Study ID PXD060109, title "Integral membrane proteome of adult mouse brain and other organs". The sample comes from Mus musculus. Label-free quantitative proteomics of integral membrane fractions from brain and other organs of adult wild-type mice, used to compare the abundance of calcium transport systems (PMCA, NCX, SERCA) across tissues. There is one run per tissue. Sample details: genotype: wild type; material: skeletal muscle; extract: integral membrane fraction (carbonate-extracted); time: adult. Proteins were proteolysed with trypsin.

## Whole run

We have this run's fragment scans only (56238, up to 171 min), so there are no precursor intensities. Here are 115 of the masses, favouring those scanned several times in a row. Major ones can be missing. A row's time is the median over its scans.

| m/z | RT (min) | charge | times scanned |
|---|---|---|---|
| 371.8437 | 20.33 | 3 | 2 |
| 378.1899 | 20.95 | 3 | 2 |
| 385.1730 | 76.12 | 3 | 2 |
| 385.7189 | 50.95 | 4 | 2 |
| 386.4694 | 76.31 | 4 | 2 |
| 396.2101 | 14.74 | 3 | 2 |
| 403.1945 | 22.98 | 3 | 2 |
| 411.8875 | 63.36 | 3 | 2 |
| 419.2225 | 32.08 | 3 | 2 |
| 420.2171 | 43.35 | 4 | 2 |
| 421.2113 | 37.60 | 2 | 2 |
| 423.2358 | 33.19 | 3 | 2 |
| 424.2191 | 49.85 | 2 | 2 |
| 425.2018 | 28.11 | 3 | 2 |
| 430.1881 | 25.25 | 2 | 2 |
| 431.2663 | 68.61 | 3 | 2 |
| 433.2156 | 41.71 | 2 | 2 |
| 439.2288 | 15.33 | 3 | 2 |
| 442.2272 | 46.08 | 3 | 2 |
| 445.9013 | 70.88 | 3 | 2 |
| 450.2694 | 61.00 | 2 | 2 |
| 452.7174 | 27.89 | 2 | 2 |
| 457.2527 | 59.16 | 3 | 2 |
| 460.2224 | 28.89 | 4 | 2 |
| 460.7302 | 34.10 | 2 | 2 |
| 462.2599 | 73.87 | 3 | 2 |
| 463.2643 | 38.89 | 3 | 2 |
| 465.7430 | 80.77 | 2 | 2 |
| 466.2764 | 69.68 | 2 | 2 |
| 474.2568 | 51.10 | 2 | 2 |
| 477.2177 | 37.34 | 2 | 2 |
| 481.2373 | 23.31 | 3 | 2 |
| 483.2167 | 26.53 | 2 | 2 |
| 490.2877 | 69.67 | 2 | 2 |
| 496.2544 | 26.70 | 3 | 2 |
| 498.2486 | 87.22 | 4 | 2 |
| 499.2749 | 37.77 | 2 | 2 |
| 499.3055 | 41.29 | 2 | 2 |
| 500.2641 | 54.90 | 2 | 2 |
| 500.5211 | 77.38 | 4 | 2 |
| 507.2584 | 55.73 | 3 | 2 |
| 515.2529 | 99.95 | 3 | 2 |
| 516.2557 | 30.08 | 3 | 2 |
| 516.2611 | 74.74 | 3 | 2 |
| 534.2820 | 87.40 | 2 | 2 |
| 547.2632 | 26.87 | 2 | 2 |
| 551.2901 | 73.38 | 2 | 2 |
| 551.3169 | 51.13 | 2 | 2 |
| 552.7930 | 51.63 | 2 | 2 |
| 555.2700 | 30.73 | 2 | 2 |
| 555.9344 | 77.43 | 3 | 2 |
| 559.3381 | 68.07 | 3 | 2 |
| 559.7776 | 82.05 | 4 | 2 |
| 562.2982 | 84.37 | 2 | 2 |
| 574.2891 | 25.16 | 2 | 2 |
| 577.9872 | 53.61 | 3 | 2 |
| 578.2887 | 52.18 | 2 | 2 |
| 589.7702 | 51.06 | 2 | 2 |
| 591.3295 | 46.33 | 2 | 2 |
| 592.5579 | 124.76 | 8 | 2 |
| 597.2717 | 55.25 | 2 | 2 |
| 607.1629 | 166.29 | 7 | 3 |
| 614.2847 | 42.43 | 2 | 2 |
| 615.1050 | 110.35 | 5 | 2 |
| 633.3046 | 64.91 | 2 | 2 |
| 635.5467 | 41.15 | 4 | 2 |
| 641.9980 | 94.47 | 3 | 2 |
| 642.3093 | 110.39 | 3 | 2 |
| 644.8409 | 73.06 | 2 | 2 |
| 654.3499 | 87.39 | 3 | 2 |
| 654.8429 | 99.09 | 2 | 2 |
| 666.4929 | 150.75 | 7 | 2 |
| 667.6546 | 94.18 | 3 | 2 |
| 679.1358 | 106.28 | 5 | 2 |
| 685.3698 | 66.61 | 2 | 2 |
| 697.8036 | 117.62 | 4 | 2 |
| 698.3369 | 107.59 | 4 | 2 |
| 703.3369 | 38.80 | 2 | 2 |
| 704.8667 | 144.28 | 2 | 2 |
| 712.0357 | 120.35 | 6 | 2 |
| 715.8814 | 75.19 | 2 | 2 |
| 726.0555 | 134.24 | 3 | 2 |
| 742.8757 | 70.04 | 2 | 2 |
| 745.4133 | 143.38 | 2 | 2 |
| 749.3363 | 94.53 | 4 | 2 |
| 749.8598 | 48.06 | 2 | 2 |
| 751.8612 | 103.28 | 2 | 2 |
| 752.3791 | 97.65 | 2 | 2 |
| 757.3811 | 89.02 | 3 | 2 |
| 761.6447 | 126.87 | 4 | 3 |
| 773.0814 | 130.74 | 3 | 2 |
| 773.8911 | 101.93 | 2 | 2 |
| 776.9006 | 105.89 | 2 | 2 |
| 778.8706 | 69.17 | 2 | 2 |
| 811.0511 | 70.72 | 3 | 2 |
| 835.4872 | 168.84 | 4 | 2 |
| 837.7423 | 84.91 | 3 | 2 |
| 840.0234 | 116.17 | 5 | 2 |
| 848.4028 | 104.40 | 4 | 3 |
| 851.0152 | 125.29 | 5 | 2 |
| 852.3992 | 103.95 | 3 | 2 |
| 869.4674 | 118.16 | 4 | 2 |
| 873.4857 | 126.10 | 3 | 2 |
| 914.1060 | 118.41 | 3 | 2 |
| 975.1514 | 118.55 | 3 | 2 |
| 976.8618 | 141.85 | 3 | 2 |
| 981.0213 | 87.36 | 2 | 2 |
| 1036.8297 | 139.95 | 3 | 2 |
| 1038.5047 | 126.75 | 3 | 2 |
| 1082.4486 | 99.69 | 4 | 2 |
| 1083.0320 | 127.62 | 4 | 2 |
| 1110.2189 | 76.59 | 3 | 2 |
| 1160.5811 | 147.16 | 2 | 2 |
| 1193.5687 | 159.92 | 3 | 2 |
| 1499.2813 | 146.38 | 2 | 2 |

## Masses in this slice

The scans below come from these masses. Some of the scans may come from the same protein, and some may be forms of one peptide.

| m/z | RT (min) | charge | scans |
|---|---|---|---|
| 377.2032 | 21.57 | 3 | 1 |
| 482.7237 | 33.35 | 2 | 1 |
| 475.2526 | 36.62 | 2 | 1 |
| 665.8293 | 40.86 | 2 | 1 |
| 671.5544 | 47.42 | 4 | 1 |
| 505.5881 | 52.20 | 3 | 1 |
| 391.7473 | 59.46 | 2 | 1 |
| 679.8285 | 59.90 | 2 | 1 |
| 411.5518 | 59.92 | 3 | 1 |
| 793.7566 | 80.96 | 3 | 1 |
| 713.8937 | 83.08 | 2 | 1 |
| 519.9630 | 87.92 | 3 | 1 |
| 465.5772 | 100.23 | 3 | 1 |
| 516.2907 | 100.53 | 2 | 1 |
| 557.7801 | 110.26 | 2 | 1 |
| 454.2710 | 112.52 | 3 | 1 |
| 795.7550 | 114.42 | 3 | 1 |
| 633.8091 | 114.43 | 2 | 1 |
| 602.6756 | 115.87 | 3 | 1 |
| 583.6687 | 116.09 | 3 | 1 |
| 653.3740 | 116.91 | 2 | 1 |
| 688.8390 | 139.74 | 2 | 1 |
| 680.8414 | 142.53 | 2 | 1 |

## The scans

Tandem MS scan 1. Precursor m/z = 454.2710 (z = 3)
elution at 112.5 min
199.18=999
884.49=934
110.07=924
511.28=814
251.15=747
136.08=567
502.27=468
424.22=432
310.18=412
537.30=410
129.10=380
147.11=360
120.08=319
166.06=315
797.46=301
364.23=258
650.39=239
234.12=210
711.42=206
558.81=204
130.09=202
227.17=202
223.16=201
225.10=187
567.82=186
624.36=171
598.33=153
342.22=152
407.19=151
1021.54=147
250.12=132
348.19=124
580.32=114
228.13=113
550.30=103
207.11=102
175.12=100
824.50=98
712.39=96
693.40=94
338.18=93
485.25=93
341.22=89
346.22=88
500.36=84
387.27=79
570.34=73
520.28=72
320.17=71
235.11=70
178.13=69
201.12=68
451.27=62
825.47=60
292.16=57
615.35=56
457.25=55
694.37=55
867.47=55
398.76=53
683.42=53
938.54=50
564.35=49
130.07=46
Candidates:
  LLLHSFLLNYK (high, 99%)
Source protein: Aminopeptidase (Lvrn, E9QJR0)
Assigned peaks: 199.18 = a2 | 884.49 = y7 | 110.07 = imm. H | 511.28 = y8^2 | 251.15 = internal LH | 136.08 = imm. Y | 502.27 = y8-H2O^2 | 424.22 = y3 | 310.18 = y2 | 537.30 = y4 | 129.10 = y1-H2O | 147.11 = y1 | 120.08 = imm. F | 797.46 = y6 | 364.23 = internal LLH | 650.39 = y5 | 711.42 = b6 | 558.81 = y9-H2O^2 | 130.09 = y1-NH3 | 227.17 = b2 | 223.16 = internal LH-CO | 225.10 = internal HS | 567.82 = y9^2 | 624.36 = y10^2 | 407.19 = y3-NH3 | 1021.54 = y8 | 348.19 = internal SFL | 228.13 = internal LN | 207.11 = internal SF-CO | 824.50 = b7 | 693.40 = b6-H2O | 338.18 = internal LHS | 485.25 = internal LHSF | 341.22 = internal LLN | 520.28 = y4-NH3 | 320.17 = internal LHS-H2O | 235.11 = internal SF | 451.27 = internal LLHS | 292.16 = y2-H2O | 615.35 = y10-H2O^2 | 867.47 = y7-NH3 | 683.42 = a6 | 564.35 = b5

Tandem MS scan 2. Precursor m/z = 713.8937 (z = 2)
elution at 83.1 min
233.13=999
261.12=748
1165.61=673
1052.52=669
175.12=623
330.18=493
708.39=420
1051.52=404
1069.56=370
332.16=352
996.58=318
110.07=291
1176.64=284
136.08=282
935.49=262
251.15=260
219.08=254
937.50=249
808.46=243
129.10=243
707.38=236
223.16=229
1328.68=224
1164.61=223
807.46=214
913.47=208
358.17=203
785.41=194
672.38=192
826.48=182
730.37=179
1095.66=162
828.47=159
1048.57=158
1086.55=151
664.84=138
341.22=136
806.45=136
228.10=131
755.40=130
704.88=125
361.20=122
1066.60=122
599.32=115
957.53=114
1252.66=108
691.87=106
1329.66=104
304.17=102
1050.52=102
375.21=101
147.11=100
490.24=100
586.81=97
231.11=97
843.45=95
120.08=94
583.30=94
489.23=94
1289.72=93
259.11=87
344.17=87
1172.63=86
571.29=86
Candidates:
  IAREEGVPTLWR (high, 99%)
Source protein: Mitochondrial 2-oxoglutarate/malate carrier protein (Slc25a11, Q9CR62)
Assigned peaks: 175.12 = y1 | 935.49 = b9-H2O | 672.38 = y5 | 828.47 = y7 | 1048.57 = b10-H2O | 1086.55 = y9 | 755.40 = b7 | 704.88 = precursor-H2O^2 | 361.20 = y2 | 1066.60 = b10 | 599.32 = b5 | 957.53 = y8 | 1252.66 = b11 | 344.17 = y2-NH3

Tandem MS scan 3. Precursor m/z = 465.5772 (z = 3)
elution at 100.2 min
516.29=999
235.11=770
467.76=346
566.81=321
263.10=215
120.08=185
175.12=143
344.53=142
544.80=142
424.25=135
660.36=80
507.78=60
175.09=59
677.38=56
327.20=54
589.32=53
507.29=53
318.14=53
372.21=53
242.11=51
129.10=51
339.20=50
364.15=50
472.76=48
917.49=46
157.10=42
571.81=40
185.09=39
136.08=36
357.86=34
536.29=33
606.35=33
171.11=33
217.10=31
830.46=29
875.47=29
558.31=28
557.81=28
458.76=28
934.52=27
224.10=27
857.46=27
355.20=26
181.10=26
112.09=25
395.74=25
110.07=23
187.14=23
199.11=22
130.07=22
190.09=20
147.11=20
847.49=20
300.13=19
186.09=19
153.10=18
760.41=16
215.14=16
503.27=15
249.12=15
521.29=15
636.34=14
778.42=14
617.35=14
Candidates:
  DFTPSGIAGAFRR (high, 99%)
Source protein: ATP synthase F(0) complex subunit f, mitochondrial (Atp5mf, P56135)
Assigned peaks: 516.29 = y10^2 | 235.11 = a2 | 467.76 = y9^2 | 566.81 = y11^2 | 263.10 = b2 | 120.08 = imm. F | 175.12 = y1 | 344.53 = y10^3 | 424.25 = y8^2 | 660.36 = y6-NH3 | 507.78 = y10-NH3^2 | 677.38 = y6 | 589.32 = y5-NH3 | 507.29 = y10-H2O^2 | 242.11 = internal PSG | 339.20 = y6^2 | 364.15 = b3 | 917.49 = y9-NH3 | 157.10 = internal PS-CO | 185.09 = internal PS | 606.35 = y5 | 171.11 = internal GI | 830.46 = y8-NH3 | 558.31 = y11-NH3^2 | 557.81 = y11-H2O^2 | 458.76 = y9-H2O^2 | 934.52 = y9 | 224.10 = internal PSG-H2O | 355.20 = internal PSGI | 181.10 = internal TP-H2O | 112.09 = imm. R-NH3 | 395.74 = y7^2 | 199.11 = internal TP | 847.49 = y8 | 249.12 = internal FT

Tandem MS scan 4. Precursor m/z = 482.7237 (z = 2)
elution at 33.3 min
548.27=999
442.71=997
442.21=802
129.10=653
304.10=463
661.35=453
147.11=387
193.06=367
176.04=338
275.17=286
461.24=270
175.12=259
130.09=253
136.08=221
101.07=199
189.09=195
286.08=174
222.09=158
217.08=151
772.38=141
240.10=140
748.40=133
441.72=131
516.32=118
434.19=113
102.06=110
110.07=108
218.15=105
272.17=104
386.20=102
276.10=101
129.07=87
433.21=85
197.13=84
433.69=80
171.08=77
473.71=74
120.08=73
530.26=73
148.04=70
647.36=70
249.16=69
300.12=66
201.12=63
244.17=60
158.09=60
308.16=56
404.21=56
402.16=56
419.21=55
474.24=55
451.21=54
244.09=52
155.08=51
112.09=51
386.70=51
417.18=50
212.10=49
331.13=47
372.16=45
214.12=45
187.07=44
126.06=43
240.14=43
Candidates:
  [+27.9949]-M[+15.9949]QLSGEGAK (fairly high, 90%)
Source protein: Mitochondrial 2-oxoglutarate/malate carrier protein (Slc25a11, Q9CR62)
Assigned peaks: 548.27 = y6 | 129.10 = y1-H2O | 304.10 = b2 | 661.35 = y7 | 147.11 = y1 | 176.04 = b1 | 275.17 = y3 | 461.24 = y5 | 130.09 = y1-NH3 | 101.07 = imm. Q | 286.08 = b2-H2O | 772.38 = y8-NH3 | 240.10 = b2-CH4SO | 102.06 = imm. E | 218.15 = y2 | 386.20 = y4-H2O | 276.10 = a2 | 129.07 = internal GA | 473.71 = precursor-H2O^2 | 530.26 = y6-H2O | 148.04 = a1 | 201.12 = y2-NH3 | 404.21 = y4 | 244.09 = internal GEG | 386.70 = y8-NH3^2 | 417.18 = b3 | 331.13 = internal SGEG | 187.07 = internal GE

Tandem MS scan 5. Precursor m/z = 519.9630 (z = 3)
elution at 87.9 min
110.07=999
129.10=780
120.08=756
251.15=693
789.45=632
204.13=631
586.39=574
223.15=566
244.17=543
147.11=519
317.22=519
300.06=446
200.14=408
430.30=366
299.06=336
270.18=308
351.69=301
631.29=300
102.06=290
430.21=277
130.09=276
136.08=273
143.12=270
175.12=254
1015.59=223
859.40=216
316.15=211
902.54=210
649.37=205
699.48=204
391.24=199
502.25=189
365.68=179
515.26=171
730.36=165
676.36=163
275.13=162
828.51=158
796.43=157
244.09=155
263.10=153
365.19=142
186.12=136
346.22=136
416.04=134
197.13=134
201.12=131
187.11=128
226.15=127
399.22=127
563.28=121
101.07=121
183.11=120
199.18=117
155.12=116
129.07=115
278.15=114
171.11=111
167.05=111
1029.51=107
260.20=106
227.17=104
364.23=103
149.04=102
Candidates:
  NLHHEVELGVLLGK (high, 99%)
Source protein: Oxaloacetate tautomerase FAHD1, mitochondrial (Fahd1, Q8R0F8)
Assigned peaks: 110.07 = imm. H | 129.10 = y1-H2O | 204.13 = y2 | 586.39 = y6 | 147.11 = y1 | 317.22 = y3 | 200.14 = a2 | 430.30 = y4 | 270.18 = internal LGV | 102.06 = imm. E | 430.21 = b7^2 | 130.09 = y1-NH3 | 859.40 = b7 | 316.15 = b5^2 | 502.25 = b4 | 365.68 = b6^2 | 515.26 = b9^2 | 730.36 = b6 | 828.51 = y8 | 365.19 = b3 | 186.12 = y2-H2O | 187.11 = y2-NH3 | 399.22 = internal VELG | 1029.51 = b9

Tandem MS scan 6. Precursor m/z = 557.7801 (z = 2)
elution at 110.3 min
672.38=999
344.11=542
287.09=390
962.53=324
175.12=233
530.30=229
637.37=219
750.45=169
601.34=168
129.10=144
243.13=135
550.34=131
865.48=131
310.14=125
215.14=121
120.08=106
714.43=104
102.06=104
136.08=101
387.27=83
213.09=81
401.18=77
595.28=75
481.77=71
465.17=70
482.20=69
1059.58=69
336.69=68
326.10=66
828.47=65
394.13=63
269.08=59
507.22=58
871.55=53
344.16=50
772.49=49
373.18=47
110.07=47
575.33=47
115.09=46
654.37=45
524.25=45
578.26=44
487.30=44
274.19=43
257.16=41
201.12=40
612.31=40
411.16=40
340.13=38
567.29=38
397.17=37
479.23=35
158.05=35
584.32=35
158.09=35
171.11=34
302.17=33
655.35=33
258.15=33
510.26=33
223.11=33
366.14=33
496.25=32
Compared with scan 2, this peptide measures about 312.23 Da lighter. Shared peaks include that scan's y1, y5 and y7. Shifted by that mass: scan 2's b5 to 287.09 (b2 here).
Candidates:
  [+27.9949]-EEGVPTLWR (fairly high, 85%)
Source protein: Mitochondrial 2-oxoglutarate/malate carrier protein (Slc25a11, Q9CR62)
Assigned peaks: 672.38 = y5 | 344.11 = b3 | 287.09 = b2 | 175.12 = y1 | 102.06 = imm. E | 336.69 = y5^2 | 326.10 = b3-H2O | 828.47 = y7 | 269.08 = b2-H2O | 575.33 = y4 | 654.37 = y5-H2O | 158.05 = b1 | 158.09 = y1-NH3 | 655.35 = y5-NH3

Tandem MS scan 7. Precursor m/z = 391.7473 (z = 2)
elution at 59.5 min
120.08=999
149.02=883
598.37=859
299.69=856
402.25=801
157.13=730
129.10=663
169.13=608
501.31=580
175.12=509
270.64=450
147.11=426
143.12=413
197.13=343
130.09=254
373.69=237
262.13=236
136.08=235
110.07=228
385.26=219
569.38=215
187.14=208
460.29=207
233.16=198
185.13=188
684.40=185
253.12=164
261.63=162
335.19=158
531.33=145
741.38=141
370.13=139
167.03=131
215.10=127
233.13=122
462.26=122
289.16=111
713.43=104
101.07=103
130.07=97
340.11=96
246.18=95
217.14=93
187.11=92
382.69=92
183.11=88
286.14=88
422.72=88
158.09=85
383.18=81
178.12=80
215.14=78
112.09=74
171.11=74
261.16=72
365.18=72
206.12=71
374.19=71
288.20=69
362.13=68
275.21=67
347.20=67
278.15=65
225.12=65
Candidates:
  AIPVINR (high, 98%)
Source protein: Aminopeptidase (Lvrn, E9QJR0)
Assigned peaks: 598.37 = y5 | 299.69 = y5^2 | 402.25 = y3 | 157.13 = a2 | 501.31 = y4 | 175.12 = y1 | 185.13 = b2 | 289.16 = y2 | 158.09 = y1-NH3 | 112.09 = imm. R-NH3

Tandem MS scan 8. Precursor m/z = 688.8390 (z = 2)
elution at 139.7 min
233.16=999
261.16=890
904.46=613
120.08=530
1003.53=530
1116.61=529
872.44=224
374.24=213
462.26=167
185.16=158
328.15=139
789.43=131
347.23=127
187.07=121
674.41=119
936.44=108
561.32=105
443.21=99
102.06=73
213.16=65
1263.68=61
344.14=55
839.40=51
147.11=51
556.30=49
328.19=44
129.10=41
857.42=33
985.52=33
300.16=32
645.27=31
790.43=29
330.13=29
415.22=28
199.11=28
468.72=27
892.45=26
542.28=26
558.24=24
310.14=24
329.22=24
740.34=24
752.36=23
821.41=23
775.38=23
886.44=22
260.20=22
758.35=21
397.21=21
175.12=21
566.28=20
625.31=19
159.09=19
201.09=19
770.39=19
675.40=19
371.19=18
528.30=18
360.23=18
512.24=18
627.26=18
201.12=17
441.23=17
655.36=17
Candidates:
  [+27.9949]-LGELPSWIM[+15.9949]MR (very low, 25%)
  [+27.9949]-LGELPSWIMM[+15.9949]R (very low, 15%)
The fragments leave the site open.
Source protein: ATP synthase F(0) complex subunit f, mitochondrial (Atp5mf, P56135), if the peptide is right
Assigned peaks for the leading candidate: 872.44 = y7-CH4SO | 328.15 = b3 | 936.44 = y7 | 102.06 = imm. E | 839.40 = y6 | 985.52 = y8-CH4SO | 300.16 = a3 | 199.11 = b2 | 468.72 = y7^2 | 310.14 = b3-H2O | 752.36 = y5 | 775.38 = y6-CH4SO | 175.12 = y1 | 566.28 = y4 | 625.31 = b6 | 159.09 = imm. W | 441.23 = b4

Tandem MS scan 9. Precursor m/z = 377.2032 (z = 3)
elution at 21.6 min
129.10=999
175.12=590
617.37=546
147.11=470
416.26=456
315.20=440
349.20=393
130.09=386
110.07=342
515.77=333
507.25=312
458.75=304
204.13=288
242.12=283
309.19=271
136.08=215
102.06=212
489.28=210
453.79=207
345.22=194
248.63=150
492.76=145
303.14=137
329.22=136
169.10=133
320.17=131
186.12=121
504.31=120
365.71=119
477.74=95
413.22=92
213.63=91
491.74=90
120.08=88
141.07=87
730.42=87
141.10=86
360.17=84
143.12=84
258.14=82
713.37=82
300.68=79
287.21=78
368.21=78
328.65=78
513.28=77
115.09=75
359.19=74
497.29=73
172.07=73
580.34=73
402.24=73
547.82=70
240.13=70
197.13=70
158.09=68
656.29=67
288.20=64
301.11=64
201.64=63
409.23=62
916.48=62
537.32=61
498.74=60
Candidates:
  VNGELRQEGK (high, 99%)
Source protein: Oxaloacetate tautomerase FAHD1, mitochondrial (Fahd1, Q8R0F8)
Assigned peaks: 129.10 = y1-H2O | 147.11 = y1 | 130.09 = y1-NH3 | 515.77 = y9^2 | 507.25 = y9-NH3^2 | 458.75 = y8^2 | 204.13 = y2 | 102.06 = imm. E | 186.12 = a2 | 365.71 = y6^2 | 730.42 = y6 | 301.11 = internal NGE | 916.48 = y8

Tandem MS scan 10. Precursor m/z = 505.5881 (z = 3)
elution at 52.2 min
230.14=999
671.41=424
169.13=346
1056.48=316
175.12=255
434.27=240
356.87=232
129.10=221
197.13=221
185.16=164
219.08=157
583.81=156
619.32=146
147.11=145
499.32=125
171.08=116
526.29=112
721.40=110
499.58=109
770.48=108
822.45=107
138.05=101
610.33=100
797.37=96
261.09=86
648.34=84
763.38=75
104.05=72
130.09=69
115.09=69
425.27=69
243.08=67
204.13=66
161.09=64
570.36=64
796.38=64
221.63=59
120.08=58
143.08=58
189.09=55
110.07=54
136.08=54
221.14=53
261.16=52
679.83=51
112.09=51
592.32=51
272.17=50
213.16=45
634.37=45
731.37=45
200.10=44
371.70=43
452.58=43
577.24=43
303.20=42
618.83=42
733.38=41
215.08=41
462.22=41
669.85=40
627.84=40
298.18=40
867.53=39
Candidates:
  [+27.9949]-MTADGRLPADQRR (very low, 30%)
  MT[+27.9949]ADGRLPADQRR (very low, 5%)
The fragments leave the site open.
Source protein: Mitochondrial 2-oxoglutarate/malate carrier protein (Slc25a11, Q9CR62), if the peptide is right
Assigned peaks for the leading candidate: 230.14 = y3^2 | 1056.48 = b10 | 175.12 = y1 | 583.81 = y10-NH3^2 | 619.32 = y11-NH3^2 | 526.29 = y9-NH3^2 | 499.58 = precursor-H2O^3 | 261.09 = b2 | 104.05 = imm. M | 243.08 = b2-H2O | 221.63 = y3-NH3^2 | 112.09 = imm. R-NH3 | 592.32 = y10^2 | 371.70 = y6^2 | 452.58 = y12^3 | 618.83 = y11-H2O^2 | 462.22 = b9-H2O^2 | 669.85 = y12-NH3^2 | 627.84 = y11^2

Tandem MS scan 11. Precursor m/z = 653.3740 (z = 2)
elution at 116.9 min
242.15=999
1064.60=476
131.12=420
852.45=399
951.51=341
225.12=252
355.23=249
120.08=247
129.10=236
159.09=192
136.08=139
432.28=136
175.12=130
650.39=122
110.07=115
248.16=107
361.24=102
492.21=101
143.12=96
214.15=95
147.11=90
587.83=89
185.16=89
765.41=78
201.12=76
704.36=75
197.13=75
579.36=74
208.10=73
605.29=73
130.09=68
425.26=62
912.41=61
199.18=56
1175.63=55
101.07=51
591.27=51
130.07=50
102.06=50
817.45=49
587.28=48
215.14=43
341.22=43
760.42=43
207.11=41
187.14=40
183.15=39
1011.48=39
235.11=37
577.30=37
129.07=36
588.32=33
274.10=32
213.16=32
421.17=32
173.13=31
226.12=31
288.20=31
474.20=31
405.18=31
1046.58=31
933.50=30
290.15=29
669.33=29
Candidates:
  LQLVSDAFALTK (high, 99%)
Source protein: Aminopeptidase (Lvrn, E9QJR0)
Assigned peaks: 242.15 = b2 | 1064.60 = y10 | 852.45 = y8 | 951.51 = y9 | 225.12 = b2-NH3 | 355.23 = b3 | 120.08 = imm. F | 129.10 = y1-H2O | 432.28 = y4 | 650.39 = y6 | 248.16 = y2 | 361.24 = y3 | 214.15 = a2 | 147.11 = y1 | 587.83 = y11-H2O^2 | 185.16 = internal LV-CO | 765.41 = y7 | 197.13 = internal LT-H2O | 130.09 = y1-NH3 | 1175.63 = y11-NH3 | 101.07 = imm. Q | 215.14 = internal LT | 341.22 = internal QLV | 187.14 = internal LT-CO | 588.32 = y11-NH3^2 | 274.10 = internal SDA | 213.16 = internal LV | 421.17 = internal SDAF | 405.18 = internal DAFA | 933.50 = y9-H2O | 290.15 = internal AFA
Probably mixed in: GIWHNDNKSFLVWVNEEDHLR (4+, m/z 652.82): 175.12 = y1 | 288.20 = y2 | 425.26 = y3 | 669.33 = y5 | 912.41 = y7 | 1011.48 = y8

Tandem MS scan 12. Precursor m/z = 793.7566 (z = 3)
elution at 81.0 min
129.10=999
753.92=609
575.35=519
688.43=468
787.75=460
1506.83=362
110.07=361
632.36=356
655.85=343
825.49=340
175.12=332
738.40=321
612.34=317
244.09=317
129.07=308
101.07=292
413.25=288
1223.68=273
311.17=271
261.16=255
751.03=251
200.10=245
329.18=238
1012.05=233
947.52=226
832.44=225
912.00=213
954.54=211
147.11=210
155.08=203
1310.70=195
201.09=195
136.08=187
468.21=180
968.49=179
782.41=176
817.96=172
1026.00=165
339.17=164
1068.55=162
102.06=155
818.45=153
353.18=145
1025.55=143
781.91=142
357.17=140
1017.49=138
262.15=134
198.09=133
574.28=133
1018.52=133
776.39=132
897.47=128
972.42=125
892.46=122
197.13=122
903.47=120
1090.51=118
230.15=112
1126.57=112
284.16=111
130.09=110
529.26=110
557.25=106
Candidates:
  EGGLEASTKPVSPTAEHLSLTVR (high, 99%)
Source protein: PGC-1 and ERR-induced regulator in muscle protein 1 (Perm1, Q149B8)
Assigned peaks: 753.92 = y14^2 | 575.35 = y5 | 688.43 = y6 | 787.75 = precursor-H2O^3 | 1506.83 = y14 | 110.07 = imm. H | 655.85 = y12^2 | 825.49 = y7 | 175.12 = y1 | 612.34 = y11^2 | 244.09 = b3 | 413.25 = y7^2 | 1223.68 = y11 | 329.18 = a4 | 1012.05 = y19^2 | 947.52 = y18^2 | 912.00 = y17^2 | 954.54 = y8 | 1310.70 = y12 | 201.09 = internal EA | 468.21 = b5-H2O | 817.96 = y15^2 | 339.17 = b4-H2O | 102.06 = a1 | 357.17 = b4 | 197.13 = internal PV | 284.16 = internal PVS | 557.25 = b6

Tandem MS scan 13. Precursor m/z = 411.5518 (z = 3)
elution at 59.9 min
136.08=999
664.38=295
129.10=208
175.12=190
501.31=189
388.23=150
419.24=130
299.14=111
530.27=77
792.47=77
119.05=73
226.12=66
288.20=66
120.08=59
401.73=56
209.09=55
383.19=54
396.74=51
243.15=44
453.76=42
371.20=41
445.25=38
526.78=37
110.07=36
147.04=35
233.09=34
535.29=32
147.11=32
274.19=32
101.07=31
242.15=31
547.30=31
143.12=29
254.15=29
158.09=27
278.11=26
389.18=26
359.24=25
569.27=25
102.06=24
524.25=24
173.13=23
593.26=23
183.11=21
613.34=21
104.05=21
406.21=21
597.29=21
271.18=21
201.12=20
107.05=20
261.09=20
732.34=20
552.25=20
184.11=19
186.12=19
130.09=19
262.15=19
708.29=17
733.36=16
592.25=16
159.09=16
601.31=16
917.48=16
Candidates:
  YYNKYINVR (high, 99%)
Source protein: ATP synthase F(0) complex subunit f, mitochondrial (Atp5mf, P56135)
Assigned peaks: 136.08 = imm. Y | 664.38 = y5 | 175.12 = y1 | 501.31 = y4 | 388.23 = y3 | 299.14 = a2 | 792.47 = y6 | 396.74 = y6^2 | 243.15 = internal NK | 453.76 = y7^2 | 371.20 = y3-NH3 | 445.25 = y7-NH3^2 | 526.78 = y8-NH3^2 | 535.29 = y8^2 | 274.19 = y2 | 158.09 = y1-NH3 | 278.11 = internal YN | 569.27 = b4 | 406.21 = internal YNK | 732.34 = b5

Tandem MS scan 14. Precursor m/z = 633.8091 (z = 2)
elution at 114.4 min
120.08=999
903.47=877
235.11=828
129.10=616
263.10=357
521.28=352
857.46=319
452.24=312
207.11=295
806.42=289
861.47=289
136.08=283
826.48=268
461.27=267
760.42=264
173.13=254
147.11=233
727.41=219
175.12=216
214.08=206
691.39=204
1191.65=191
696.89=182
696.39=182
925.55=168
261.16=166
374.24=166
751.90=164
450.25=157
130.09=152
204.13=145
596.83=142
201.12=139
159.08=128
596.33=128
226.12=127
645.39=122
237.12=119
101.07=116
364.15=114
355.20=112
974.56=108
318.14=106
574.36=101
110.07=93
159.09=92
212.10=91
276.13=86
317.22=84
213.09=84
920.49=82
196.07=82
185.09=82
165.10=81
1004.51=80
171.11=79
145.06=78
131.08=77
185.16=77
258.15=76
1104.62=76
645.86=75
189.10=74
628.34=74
Against scan 3, the neutral mass is about 128.11 Da lighter. Recurring here: that scan's b2, b3 and y1. Shifted by that mass, divided by the ion's charge: that scan's y9 to 806.42 (y8 here), y10^2 to 452.24 (y9^2 here).
Candidates:
  DFTPS[+27.9949]GIAGAFR (fairly high, 90%)
Source protein: ATP synthase F(0) complex subunit f, mitochondrial (Atp5mf, P56135)
Assigned peaks: 120.08 = imm. F | 903.47 = y9 | 235.11 = a2 | 263.10 = b2 | 521.28 = y5 | 452.24 = y9^2 | 806.42 = y8 | 175.12 = y1 | 691.39 = y7 | 450.25 = y4 | 364.15 = b3 | 276.13 = internal GAF | 1004.51 = y10

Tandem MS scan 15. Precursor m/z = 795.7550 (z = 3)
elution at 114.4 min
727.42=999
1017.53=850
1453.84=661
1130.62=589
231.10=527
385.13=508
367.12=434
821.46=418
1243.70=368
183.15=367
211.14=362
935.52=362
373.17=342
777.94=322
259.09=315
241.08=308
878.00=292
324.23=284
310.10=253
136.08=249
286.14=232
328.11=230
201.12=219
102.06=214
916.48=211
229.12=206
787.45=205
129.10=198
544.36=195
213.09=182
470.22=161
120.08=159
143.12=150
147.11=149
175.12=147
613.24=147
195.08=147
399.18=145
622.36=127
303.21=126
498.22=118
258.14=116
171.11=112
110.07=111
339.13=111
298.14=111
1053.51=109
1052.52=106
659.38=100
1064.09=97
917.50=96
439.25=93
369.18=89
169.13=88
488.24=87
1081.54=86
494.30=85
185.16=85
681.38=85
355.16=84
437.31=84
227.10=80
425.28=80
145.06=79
Candidates:
  EESGLDLSTPILITEQDQIRK (high, 99%)
Source protein: PGC-1 and ERR-induced regulator in muscle protein 1 (Perm1, Q149B8)
Assigned peaks: 727.42 = y12^2 | 1017.53 = y8 | 1453.84 = y12 | 1130.62 = y9 | 231.10 = a2 | 385.13 = b4-H2O | 821.46 = y14^2 | 1243.70 = y10 | 183.15 = internal PI-CO | 211.14 = internal PI | 935.52 = y16^2 | 373.17 = internal SGLD | 777.94 = y13^2 | 259.09 = b2 | 241.08 = b2-H2O | 878.00 = y15^2 | 324.23 = internal PIL | 286.14 = internal GLD | 328.11 = b3-H2O | 201.12 = internal LS | 102.06 = a1 | 916.48 = y7 | 229.12 = internal LD | 787.45 = y6 | 129.10 = y1-H2O | 544.36 = y4 | 143.12 = internal GL-CO | 147.11 = y1 | 613.24 = b6-H2O | 622.36 = y10^2 | 303.21 = y2 | 498.22 = b5-H2O | 258.14 = internal SGL | 171.11 = internal GL | 659.38 = y5 | 1064.09 = y19^2 | 437.31 = internal PILI | 425.28 = internal TPIL | 145.06 = internal SG

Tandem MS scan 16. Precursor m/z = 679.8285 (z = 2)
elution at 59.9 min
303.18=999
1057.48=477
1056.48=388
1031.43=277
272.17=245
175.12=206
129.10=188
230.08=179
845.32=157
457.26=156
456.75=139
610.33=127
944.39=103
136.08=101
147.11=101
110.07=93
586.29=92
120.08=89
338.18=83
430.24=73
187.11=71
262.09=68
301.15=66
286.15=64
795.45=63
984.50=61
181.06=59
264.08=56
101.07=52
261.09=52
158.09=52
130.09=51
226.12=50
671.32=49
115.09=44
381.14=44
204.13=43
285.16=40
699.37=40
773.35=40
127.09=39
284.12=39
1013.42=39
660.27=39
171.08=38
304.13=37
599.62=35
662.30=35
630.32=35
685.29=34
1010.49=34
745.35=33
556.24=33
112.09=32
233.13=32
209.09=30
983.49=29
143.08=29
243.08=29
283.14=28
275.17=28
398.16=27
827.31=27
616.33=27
Candidates:
  [+27.9949]-MTADGRLPADQR (medium, 65%)
  MT[+27.9949]ADGRLPADQR (very low, 20%)
The fragments leave the site open.
Source protein: Mitochondrial 2-oxoglutarate/malate carrier protein (Slc25a11, Q9CR62), if the peptide is right
Assigned peaks for the leading candidate: 303.18 = y2 | 1057.48 = b10 M+1 | 1056.48 = b10 | 175.12 = y1 | 457.26 = y8^2 M+1 | 456.75 = y8^2 | 586.29 = y5 | 286.15 = y2-NH3 | 101.07 = imm. Q | 261.09 = b2 | 158.09 = y1-NH3 | 671.32 = precursor-NH3^2 | 285.16 = y2-H2O | 699.37 = y6 | 773.35 = b7 | 284.12 = internal PAD | 660.27 = b6 | 304.13 = a3 | 1010.49 = y9-NH3 | 112.09 = imm. R-NH3 | 243.08 = b2-H2O

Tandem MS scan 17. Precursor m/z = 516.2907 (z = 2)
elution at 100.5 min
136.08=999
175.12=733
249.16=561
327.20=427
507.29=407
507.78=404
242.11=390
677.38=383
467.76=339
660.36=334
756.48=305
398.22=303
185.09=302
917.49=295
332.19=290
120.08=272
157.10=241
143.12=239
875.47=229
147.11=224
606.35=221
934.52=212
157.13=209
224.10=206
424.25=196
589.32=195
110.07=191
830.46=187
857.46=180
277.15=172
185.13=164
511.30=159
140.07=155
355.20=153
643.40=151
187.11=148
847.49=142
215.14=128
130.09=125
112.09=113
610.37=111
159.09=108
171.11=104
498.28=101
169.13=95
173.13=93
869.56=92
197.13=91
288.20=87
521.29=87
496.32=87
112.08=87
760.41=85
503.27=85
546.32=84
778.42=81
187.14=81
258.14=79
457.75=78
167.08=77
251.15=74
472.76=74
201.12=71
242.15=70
Relative to scan 3, this peptide measures about 363.14 Da lighter. Recurring here: scan 3's y1, y5, y6, y8, y8^2, y9 and y9^2.
Candidates:
  PSGIAGAFRR (high, 99%)
Source protein: ATP synthase F(0) complex subunit f, mitochondrial (Atp5mf, P56135)
Assigned peaks: 175.12 = y1 | 327.20 = a4 | 507.29 = precursor-H2O^2 | 507.78 = precursor-NH3^2 | 242.11 = b3 | 677.38 = y6 | 467.76 = y9^2 | 660.36 = y6-NH3 | 185.09 = b2 | 917.49 = y9-NH3 | 120.08 = imm. F | 157.10 = a2 | 143.12 = internal GI-CO | 606.35 = y5 | 934.52 = y9 | 157.13 = internal IA-CO | 224.10 = b3-H2O | 424.25 = y8^2 | 589.32 = y5-NH3 | 830.46 = y8-NH3 | 857.46 = b9 | 185.13 = internal IA | 355.20 = b4 | 847.49 = y8 | 112.09 = imm. R-NH3 | 171.11 = internal GI | 258.14 = internal SGI | 167.08 = b2-H2O | 242.15 = internal GIA

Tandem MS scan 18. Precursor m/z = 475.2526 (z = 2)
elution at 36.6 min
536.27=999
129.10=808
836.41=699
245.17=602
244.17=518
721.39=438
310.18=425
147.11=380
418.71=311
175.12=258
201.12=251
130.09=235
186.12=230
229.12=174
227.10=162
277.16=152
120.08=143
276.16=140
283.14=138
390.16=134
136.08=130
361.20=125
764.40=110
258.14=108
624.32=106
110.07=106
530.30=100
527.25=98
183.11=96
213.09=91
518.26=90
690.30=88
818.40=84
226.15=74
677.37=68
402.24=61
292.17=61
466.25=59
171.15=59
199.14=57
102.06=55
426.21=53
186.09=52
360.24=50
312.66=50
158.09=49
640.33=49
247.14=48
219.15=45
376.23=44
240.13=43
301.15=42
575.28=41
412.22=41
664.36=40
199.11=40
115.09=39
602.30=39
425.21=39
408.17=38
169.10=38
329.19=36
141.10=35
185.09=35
Candidates:
  IDGKPEYK (high, 99%)
Source protein: Mitochondrial 2-oxoglutarate/malate carrier protein (Slc25a11, Q9CR62)
Assigned peaks: 536.27 = y4 | 129.10 = y1-H2O | 836.41 = y7 | 721.39 = y6 | 310.18 = y2 | 147.11 = y1 | 418.71 = y7^2 | 201.12 = a2 | 130.09 = y1-NH3 | 186.12 = internal GK | 229.12 = b2 | 227.10 = internal PE | 390.16 = internal PEY | 136.08 = imm. Y | 361.20 = y6^2 | 258.14 = a3 | 518.26 = y4-H2O | 818.40 = y7-H2O | 226.15 = internal KP | 292.17 = y2-H2O | 102.06 = imm. E | 640.33 = b6 | 247.14 = b5-H2O^2 | 301.15 = internal DGK | 412.22 = internal GKPE | 664.36 = y5 | 199.11 = b4-NH3^2

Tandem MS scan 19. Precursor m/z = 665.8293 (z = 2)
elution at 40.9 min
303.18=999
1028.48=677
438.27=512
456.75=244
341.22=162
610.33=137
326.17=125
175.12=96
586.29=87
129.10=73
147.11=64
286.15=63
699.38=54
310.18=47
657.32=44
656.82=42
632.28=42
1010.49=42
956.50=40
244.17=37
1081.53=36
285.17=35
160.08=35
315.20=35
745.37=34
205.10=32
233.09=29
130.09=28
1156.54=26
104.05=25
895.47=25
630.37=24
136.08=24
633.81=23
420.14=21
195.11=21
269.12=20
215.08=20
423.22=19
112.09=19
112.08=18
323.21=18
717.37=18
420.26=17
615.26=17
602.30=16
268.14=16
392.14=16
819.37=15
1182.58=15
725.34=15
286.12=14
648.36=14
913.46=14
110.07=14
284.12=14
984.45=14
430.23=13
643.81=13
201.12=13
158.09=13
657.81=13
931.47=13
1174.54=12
Candidates:
  MTADGRLPADQR (high, 99%)
Source protein: Mitochondrial 2-oxoglutarate/malate carrier protein (Slc25a11, Q9CR62)
Assigned peaks: 303.18 = y2 | 1028.48 = b10 | 456.75 = y8^2 | 175.12 = y1 | 586.29 = y5 | 286.15 = y2-NH3 | 699.38 = y6 | 657.32 = precursor-NH3^2 | 656.82 = precursor-H2O^2 | 632.28 = b6 | 1010.49 = y9-NH3 | 1081.53 = y10-NH3 | 285.17 = y2-H2O | 745.37 = b7 | 205.10 = a2 | 233.09 = b2 | 1156.54 = b11 | 104.05 = imm. M | 895.47 = y8-NH3 | 215.08 = b2-H2O | 112.09 = imm. R-NH3 | 717.37 = a7 | 615.26 = b6-NH3 | 1182.58 = y11-NH3 | 286.12 = b3-H2O | 913.46 = b9 | 284.12 = internal PAD | 158.09 = y1-NH3

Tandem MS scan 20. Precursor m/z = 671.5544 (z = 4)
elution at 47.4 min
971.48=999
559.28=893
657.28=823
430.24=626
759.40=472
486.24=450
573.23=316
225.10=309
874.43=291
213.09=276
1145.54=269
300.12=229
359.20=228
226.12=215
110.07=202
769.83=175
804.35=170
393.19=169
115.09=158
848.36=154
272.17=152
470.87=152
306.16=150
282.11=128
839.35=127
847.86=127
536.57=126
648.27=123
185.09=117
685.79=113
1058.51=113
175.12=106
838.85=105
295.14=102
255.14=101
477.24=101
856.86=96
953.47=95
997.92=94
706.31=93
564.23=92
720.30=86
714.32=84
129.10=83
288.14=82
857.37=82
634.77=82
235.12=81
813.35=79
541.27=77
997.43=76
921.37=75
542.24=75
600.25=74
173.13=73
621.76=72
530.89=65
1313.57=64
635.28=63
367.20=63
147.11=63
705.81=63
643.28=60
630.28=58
Candidates:
  APHSPESPGHSDNPQSSPDSLEASPR (high, 99%)
Source protein: PGC-1 and ERR-induced regulator in muscle protein 1 (Perm1, Q149B8)
Assigned peaks: 971.48 = y9 | 559.28 = y5 | 657.28 = b13^2 | 430.24 = y4 | 759.40 = y7 | 486.24 = y9^2 | 225.10 = internal HS | 874.43 = y8 | 213.09 = internal PD | 1145.54 = y11 | 300.12 = internal SPD | 359.20 = y3 | 226.12 = internal PQ | 110.07 = imm. H | 769.83 = b15^2 | 804.35 = b16-H2O^2 | 393.19 = b4 | 848.36 = b17-H2O^2 M+1 | 272.17 = y2 | 470.87 = b14^3 | 306.16 = b3 | 282.11 = internal SPD-H2O | 847.86 = b17-H2O^2 | 648.27 = b13-H2O^2 | 185.09 = internal SP | 1058.51 = y10 | 175.12 = y1 | 255.14 = y2-NH3 | 477.24 = y9-H2O^2 | 856.86 = b17^2 | 953.47 = y9-H2O | 706.31 = b7 | 288.14 = b3-H2O | 235.12 = internal PH | 813.35 = b16^2 | 541.27 = y5-H2O | 542.24 = internal PDSLE | 600.25 = b12^2 | 635.28 = internal PHSPES | 705.81 = b14^2

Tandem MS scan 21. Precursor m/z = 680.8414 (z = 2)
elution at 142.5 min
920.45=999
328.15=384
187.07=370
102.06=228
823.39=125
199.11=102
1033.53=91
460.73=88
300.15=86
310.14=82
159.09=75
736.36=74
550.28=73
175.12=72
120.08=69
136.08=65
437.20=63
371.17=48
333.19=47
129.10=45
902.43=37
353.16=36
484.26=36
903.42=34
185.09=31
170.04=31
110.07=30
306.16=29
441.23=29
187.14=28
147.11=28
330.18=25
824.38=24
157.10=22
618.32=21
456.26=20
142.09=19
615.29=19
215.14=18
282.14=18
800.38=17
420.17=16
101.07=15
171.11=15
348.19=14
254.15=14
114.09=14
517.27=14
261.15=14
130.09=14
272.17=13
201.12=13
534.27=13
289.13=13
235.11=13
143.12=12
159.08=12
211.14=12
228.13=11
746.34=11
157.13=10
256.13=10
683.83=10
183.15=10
Candidates:
  [+27.9949]-LGELPSWIMMR (fairly high, 85%)
Source protein: ATP synthase F(0) complex subunit f, mitochondrial (Atp5mf, P56135)
Assigned peaks: 920.45 = y7 | 328.15 = b3 | 187.07 = internal GE | 102.06 = imm. E | 823.39 = y6 | 199.11 = b2 | 1033.53 = y8 | 460.73 = y7^2 | 300.15 = a3 | 310.14 = b3-H2O | 159.09 = imm. W | 736.36 = y5 | 550.28 = y4 | 175.12 = y1 | 437.20 = y3 | 371.17 = internal PSW | 902.43 = y7-H2O | 353.16 = internal PSW-H2O | 484.26 = internal LPSW | 903.42 = y7-NH3 | 185.09 = internal PS | 306.16 = y2 | 441.23 = b4 | 157.10 = internal PS-CO | 142.09 = b1 | 615.29 = internal PSWIM | 420.17 = y3-NH3 | 171.11 = a2 | 114.09 = a1 | 517.27 = y8^2 | 289.13 = y2-NH3 | 159.08 = internal GE-CO | 211.14 = internal LP | 746.34 = internal PSWIMM | 183.15 = internal LP-CO

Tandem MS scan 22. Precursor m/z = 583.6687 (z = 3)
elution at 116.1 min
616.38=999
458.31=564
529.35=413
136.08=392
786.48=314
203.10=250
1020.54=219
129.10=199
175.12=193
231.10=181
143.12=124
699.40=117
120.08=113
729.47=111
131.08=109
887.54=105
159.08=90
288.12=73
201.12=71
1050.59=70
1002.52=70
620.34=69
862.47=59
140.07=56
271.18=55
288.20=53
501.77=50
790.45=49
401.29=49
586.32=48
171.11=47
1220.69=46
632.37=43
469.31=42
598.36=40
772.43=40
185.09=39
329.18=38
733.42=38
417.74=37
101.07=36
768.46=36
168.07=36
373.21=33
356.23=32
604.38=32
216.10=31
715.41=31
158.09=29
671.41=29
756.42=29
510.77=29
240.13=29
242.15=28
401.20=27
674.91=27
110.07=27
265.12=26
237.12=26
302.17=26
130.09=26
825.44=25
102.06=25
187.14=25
Candidates:
  TEGLKGIYTGLSAGLLR (high, 99%)
Source protein: Mitochondrial 2-oxoglutarate/malate carrier protein (Slc25a11, Q9CR62)
Assigned peaks: 616.38 = y6 | 458.31 = y4 | 529.35 = y5 | 136.08 = imm. Y | 786.48 = y8 | 203.10 = a2 | 1020.54 = b10 | 175.12 = y1 | 231.10 = b2 | 143.12 = internal GL-CO | 699.40 = b7 | 729.47 = y7 | 131.08 = internal TG-CO | 887.54 = y9 | 159.08 = internal TG | 288.12 = b3 | 201.12 = internal LS | 1050.59 = y10 | 1002.52 = b10-H2O | 862.47 = b8 | 271.18 = y2-NH3 | 288.20 = y2 | 501.77 = b10-H2O^2 | 401.29 = y3 | 586.32 = b6 | 171.11 = internal GL | 1220.69 = y12 | 598.36 = y6-H2O | 329.18 = internal GLSA | 373.21 = a4 | 356.23 = y7-H2O^2 | 216.10 = internal SAG | 158.09 = y1-NH3 | 671.41 = a7 | 510.77 = b10^2 | 242.15 = internal AGL | 401.20 = b4 | 674.91 = y13^2 | 265.12 = internal YT | 237.12 = internal YT-CO | 102.06 = imm. E

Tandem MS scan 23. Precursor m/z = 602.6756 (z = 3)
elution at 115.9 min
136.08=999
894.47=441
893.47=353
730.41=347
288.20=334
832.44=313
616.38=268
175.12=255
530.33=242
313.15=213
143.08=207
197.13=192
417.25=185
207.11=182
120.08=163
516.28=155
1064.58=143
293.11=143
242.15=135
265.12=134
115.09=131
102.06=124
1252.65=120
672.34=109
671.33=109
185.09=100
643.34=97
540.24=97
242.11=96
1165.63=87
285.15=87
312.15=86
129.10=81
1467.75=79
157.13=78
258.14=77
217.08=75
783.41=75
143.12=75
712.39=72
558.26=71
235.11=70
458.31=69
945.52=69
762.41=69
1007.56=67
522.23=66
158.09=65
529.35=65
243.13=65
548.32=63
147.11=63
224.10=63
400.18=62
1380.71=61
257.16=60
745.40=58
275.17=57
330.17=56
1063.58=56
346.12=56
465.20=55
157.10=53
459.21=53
Candidates:
  TEGLK[+57.0215]GIYTGLSAGLLR (very low, 15%)
  [+57.0215]-TEGLKGIYTGLSAGLLR (very low, 15%)
The fragments leave the site open.
Source protein: Mitochondrial 2-oxoglutarate/malate carrier protein (Slc25a11, Q9CR62), if the peptide is right
Assigned peaks for the leading candidate: 136.08 = imm. Y | 288.20 = y2 | 616.38 = y6 | 175.12 = y1 | 242.15 = internal AGL | 102.06 = imm. E | 643.34 = b6 | 258.14 = internal GLS | 458.31 = y4 | 158.09 = y1-NH3 | 529.35 = y5

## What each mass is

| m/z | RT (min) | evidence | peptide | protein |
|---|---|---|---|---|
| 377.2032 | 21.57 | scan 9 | VNGELRQEGK | Fahd1 |
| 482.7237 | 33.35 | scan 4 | [+27.9949]-M[+15.9949]QLSGEGAK | Slc25a11 |
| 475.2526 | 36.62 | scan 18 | IDGKPEYK | Slc25a11 |
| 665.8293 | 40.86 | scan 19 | MTADGRLPADQR | Slc25a11 |
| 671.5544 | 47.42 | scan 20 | APHSPESPGHSDNPQSSPDSLEASPR | Perm1 |
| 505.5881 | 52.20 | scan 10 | [+27.9949]-MTADGRLPADQRR (only a guess) | Slc25a11, if the peptide is right |
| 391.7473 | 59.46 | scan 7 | AIPVINR | Lvrn |
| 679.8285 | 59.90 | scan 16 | [+27.9949]-MTADGRLPADQR (uncertain) | Slc25a11, if the peptide is right |
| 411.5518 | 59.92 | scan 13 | YYNKYINVR | Atp5mf |
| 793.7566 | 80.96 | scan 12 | EGGLEASTKPVSPTAEHLSLTVR | Perm1 |
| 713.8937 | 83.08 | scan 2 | IAREEGVPTLWR | Slc25a11 |
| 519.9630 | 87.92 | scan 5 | NLHHEVELGVLLGK | Fahd1 |
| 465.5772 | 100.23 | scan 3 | DFTPSGIAGAFRR | Atp5mf |
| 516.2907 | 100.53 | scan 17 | PSGIAGAFRR | Atp5mf |
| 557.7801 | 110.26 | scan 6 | [+27.9949]-EEGVPTLWR | Slc25a11 |
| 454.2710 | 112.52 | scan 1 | LLLHSFLLNYK | Lvrn |
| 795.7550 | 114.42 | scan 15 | EESGLDLSTPILITEQDQIRK | Perm1 |
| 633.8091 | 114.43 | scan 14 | DFTPS[+27.9949]GIAGAFR | Atp5mf |
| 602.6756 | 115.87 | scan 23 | TEGLK[+57.0215]GIYTGLSAGLLR (only a guess) | Slc25a11, if the peptide is right |
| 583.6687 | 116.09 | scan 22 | TEGLKGIYTGLSAGLLR | Slc25a11 |
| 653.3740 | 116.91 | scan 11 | LQLVSDAFALTK | Lvrn |
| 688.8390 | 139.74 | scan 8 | [+27.9949]-LGELPSWIM[+15.9949]MR (only a guess) | Atp5mf, if the peptide is right |
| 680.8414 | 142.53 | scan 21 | [+27.9949]-LGELPSWIMMR | Atp5mf |

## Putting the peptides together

- Scans 1, 7 and 11: 3 peptides of Aminopeptidase (Lvrn, E9QJR0). These scans cover residues 141-151 and 678-696 of its 991 residues.
- Scans 2, 4, 6, 18, 19 and 22: 6 peptides of Mitochondrial 2-oxoglutarate/malate carrier protein (Slc25a11, Q9CR62). These scans cover residues 49-57, 74-90, 147-158, 171-182 and 253-260 of its 314 residues. Scans 10, 16 and 23 may belong here too.
- Scans 3, 13, 14, 17 and 21: 5 peptides of ATP synthase F(0) complex subunit f, mitochondrial (Atp5mf, P56135). These scans cover residues 17-40 and 45-53 of its 88 residues. Scan 8 may belong here too.
- Scans 5 and 9: 2 peptides of Oxaloacetate tautomerase FAHD1, mitochondrial (Fahd1, Q8R0F8). These scans cover residues 64-77 and 149-158 of its 221 residues.
- Scans 12, 15 and 20: 3 peptides of PGC-1 and ERR-induced regulator in muscle protein 1 (Perm1, Q149B8). These scans cover residues 153-178, 245-265 and 704-726 of its 807 residues.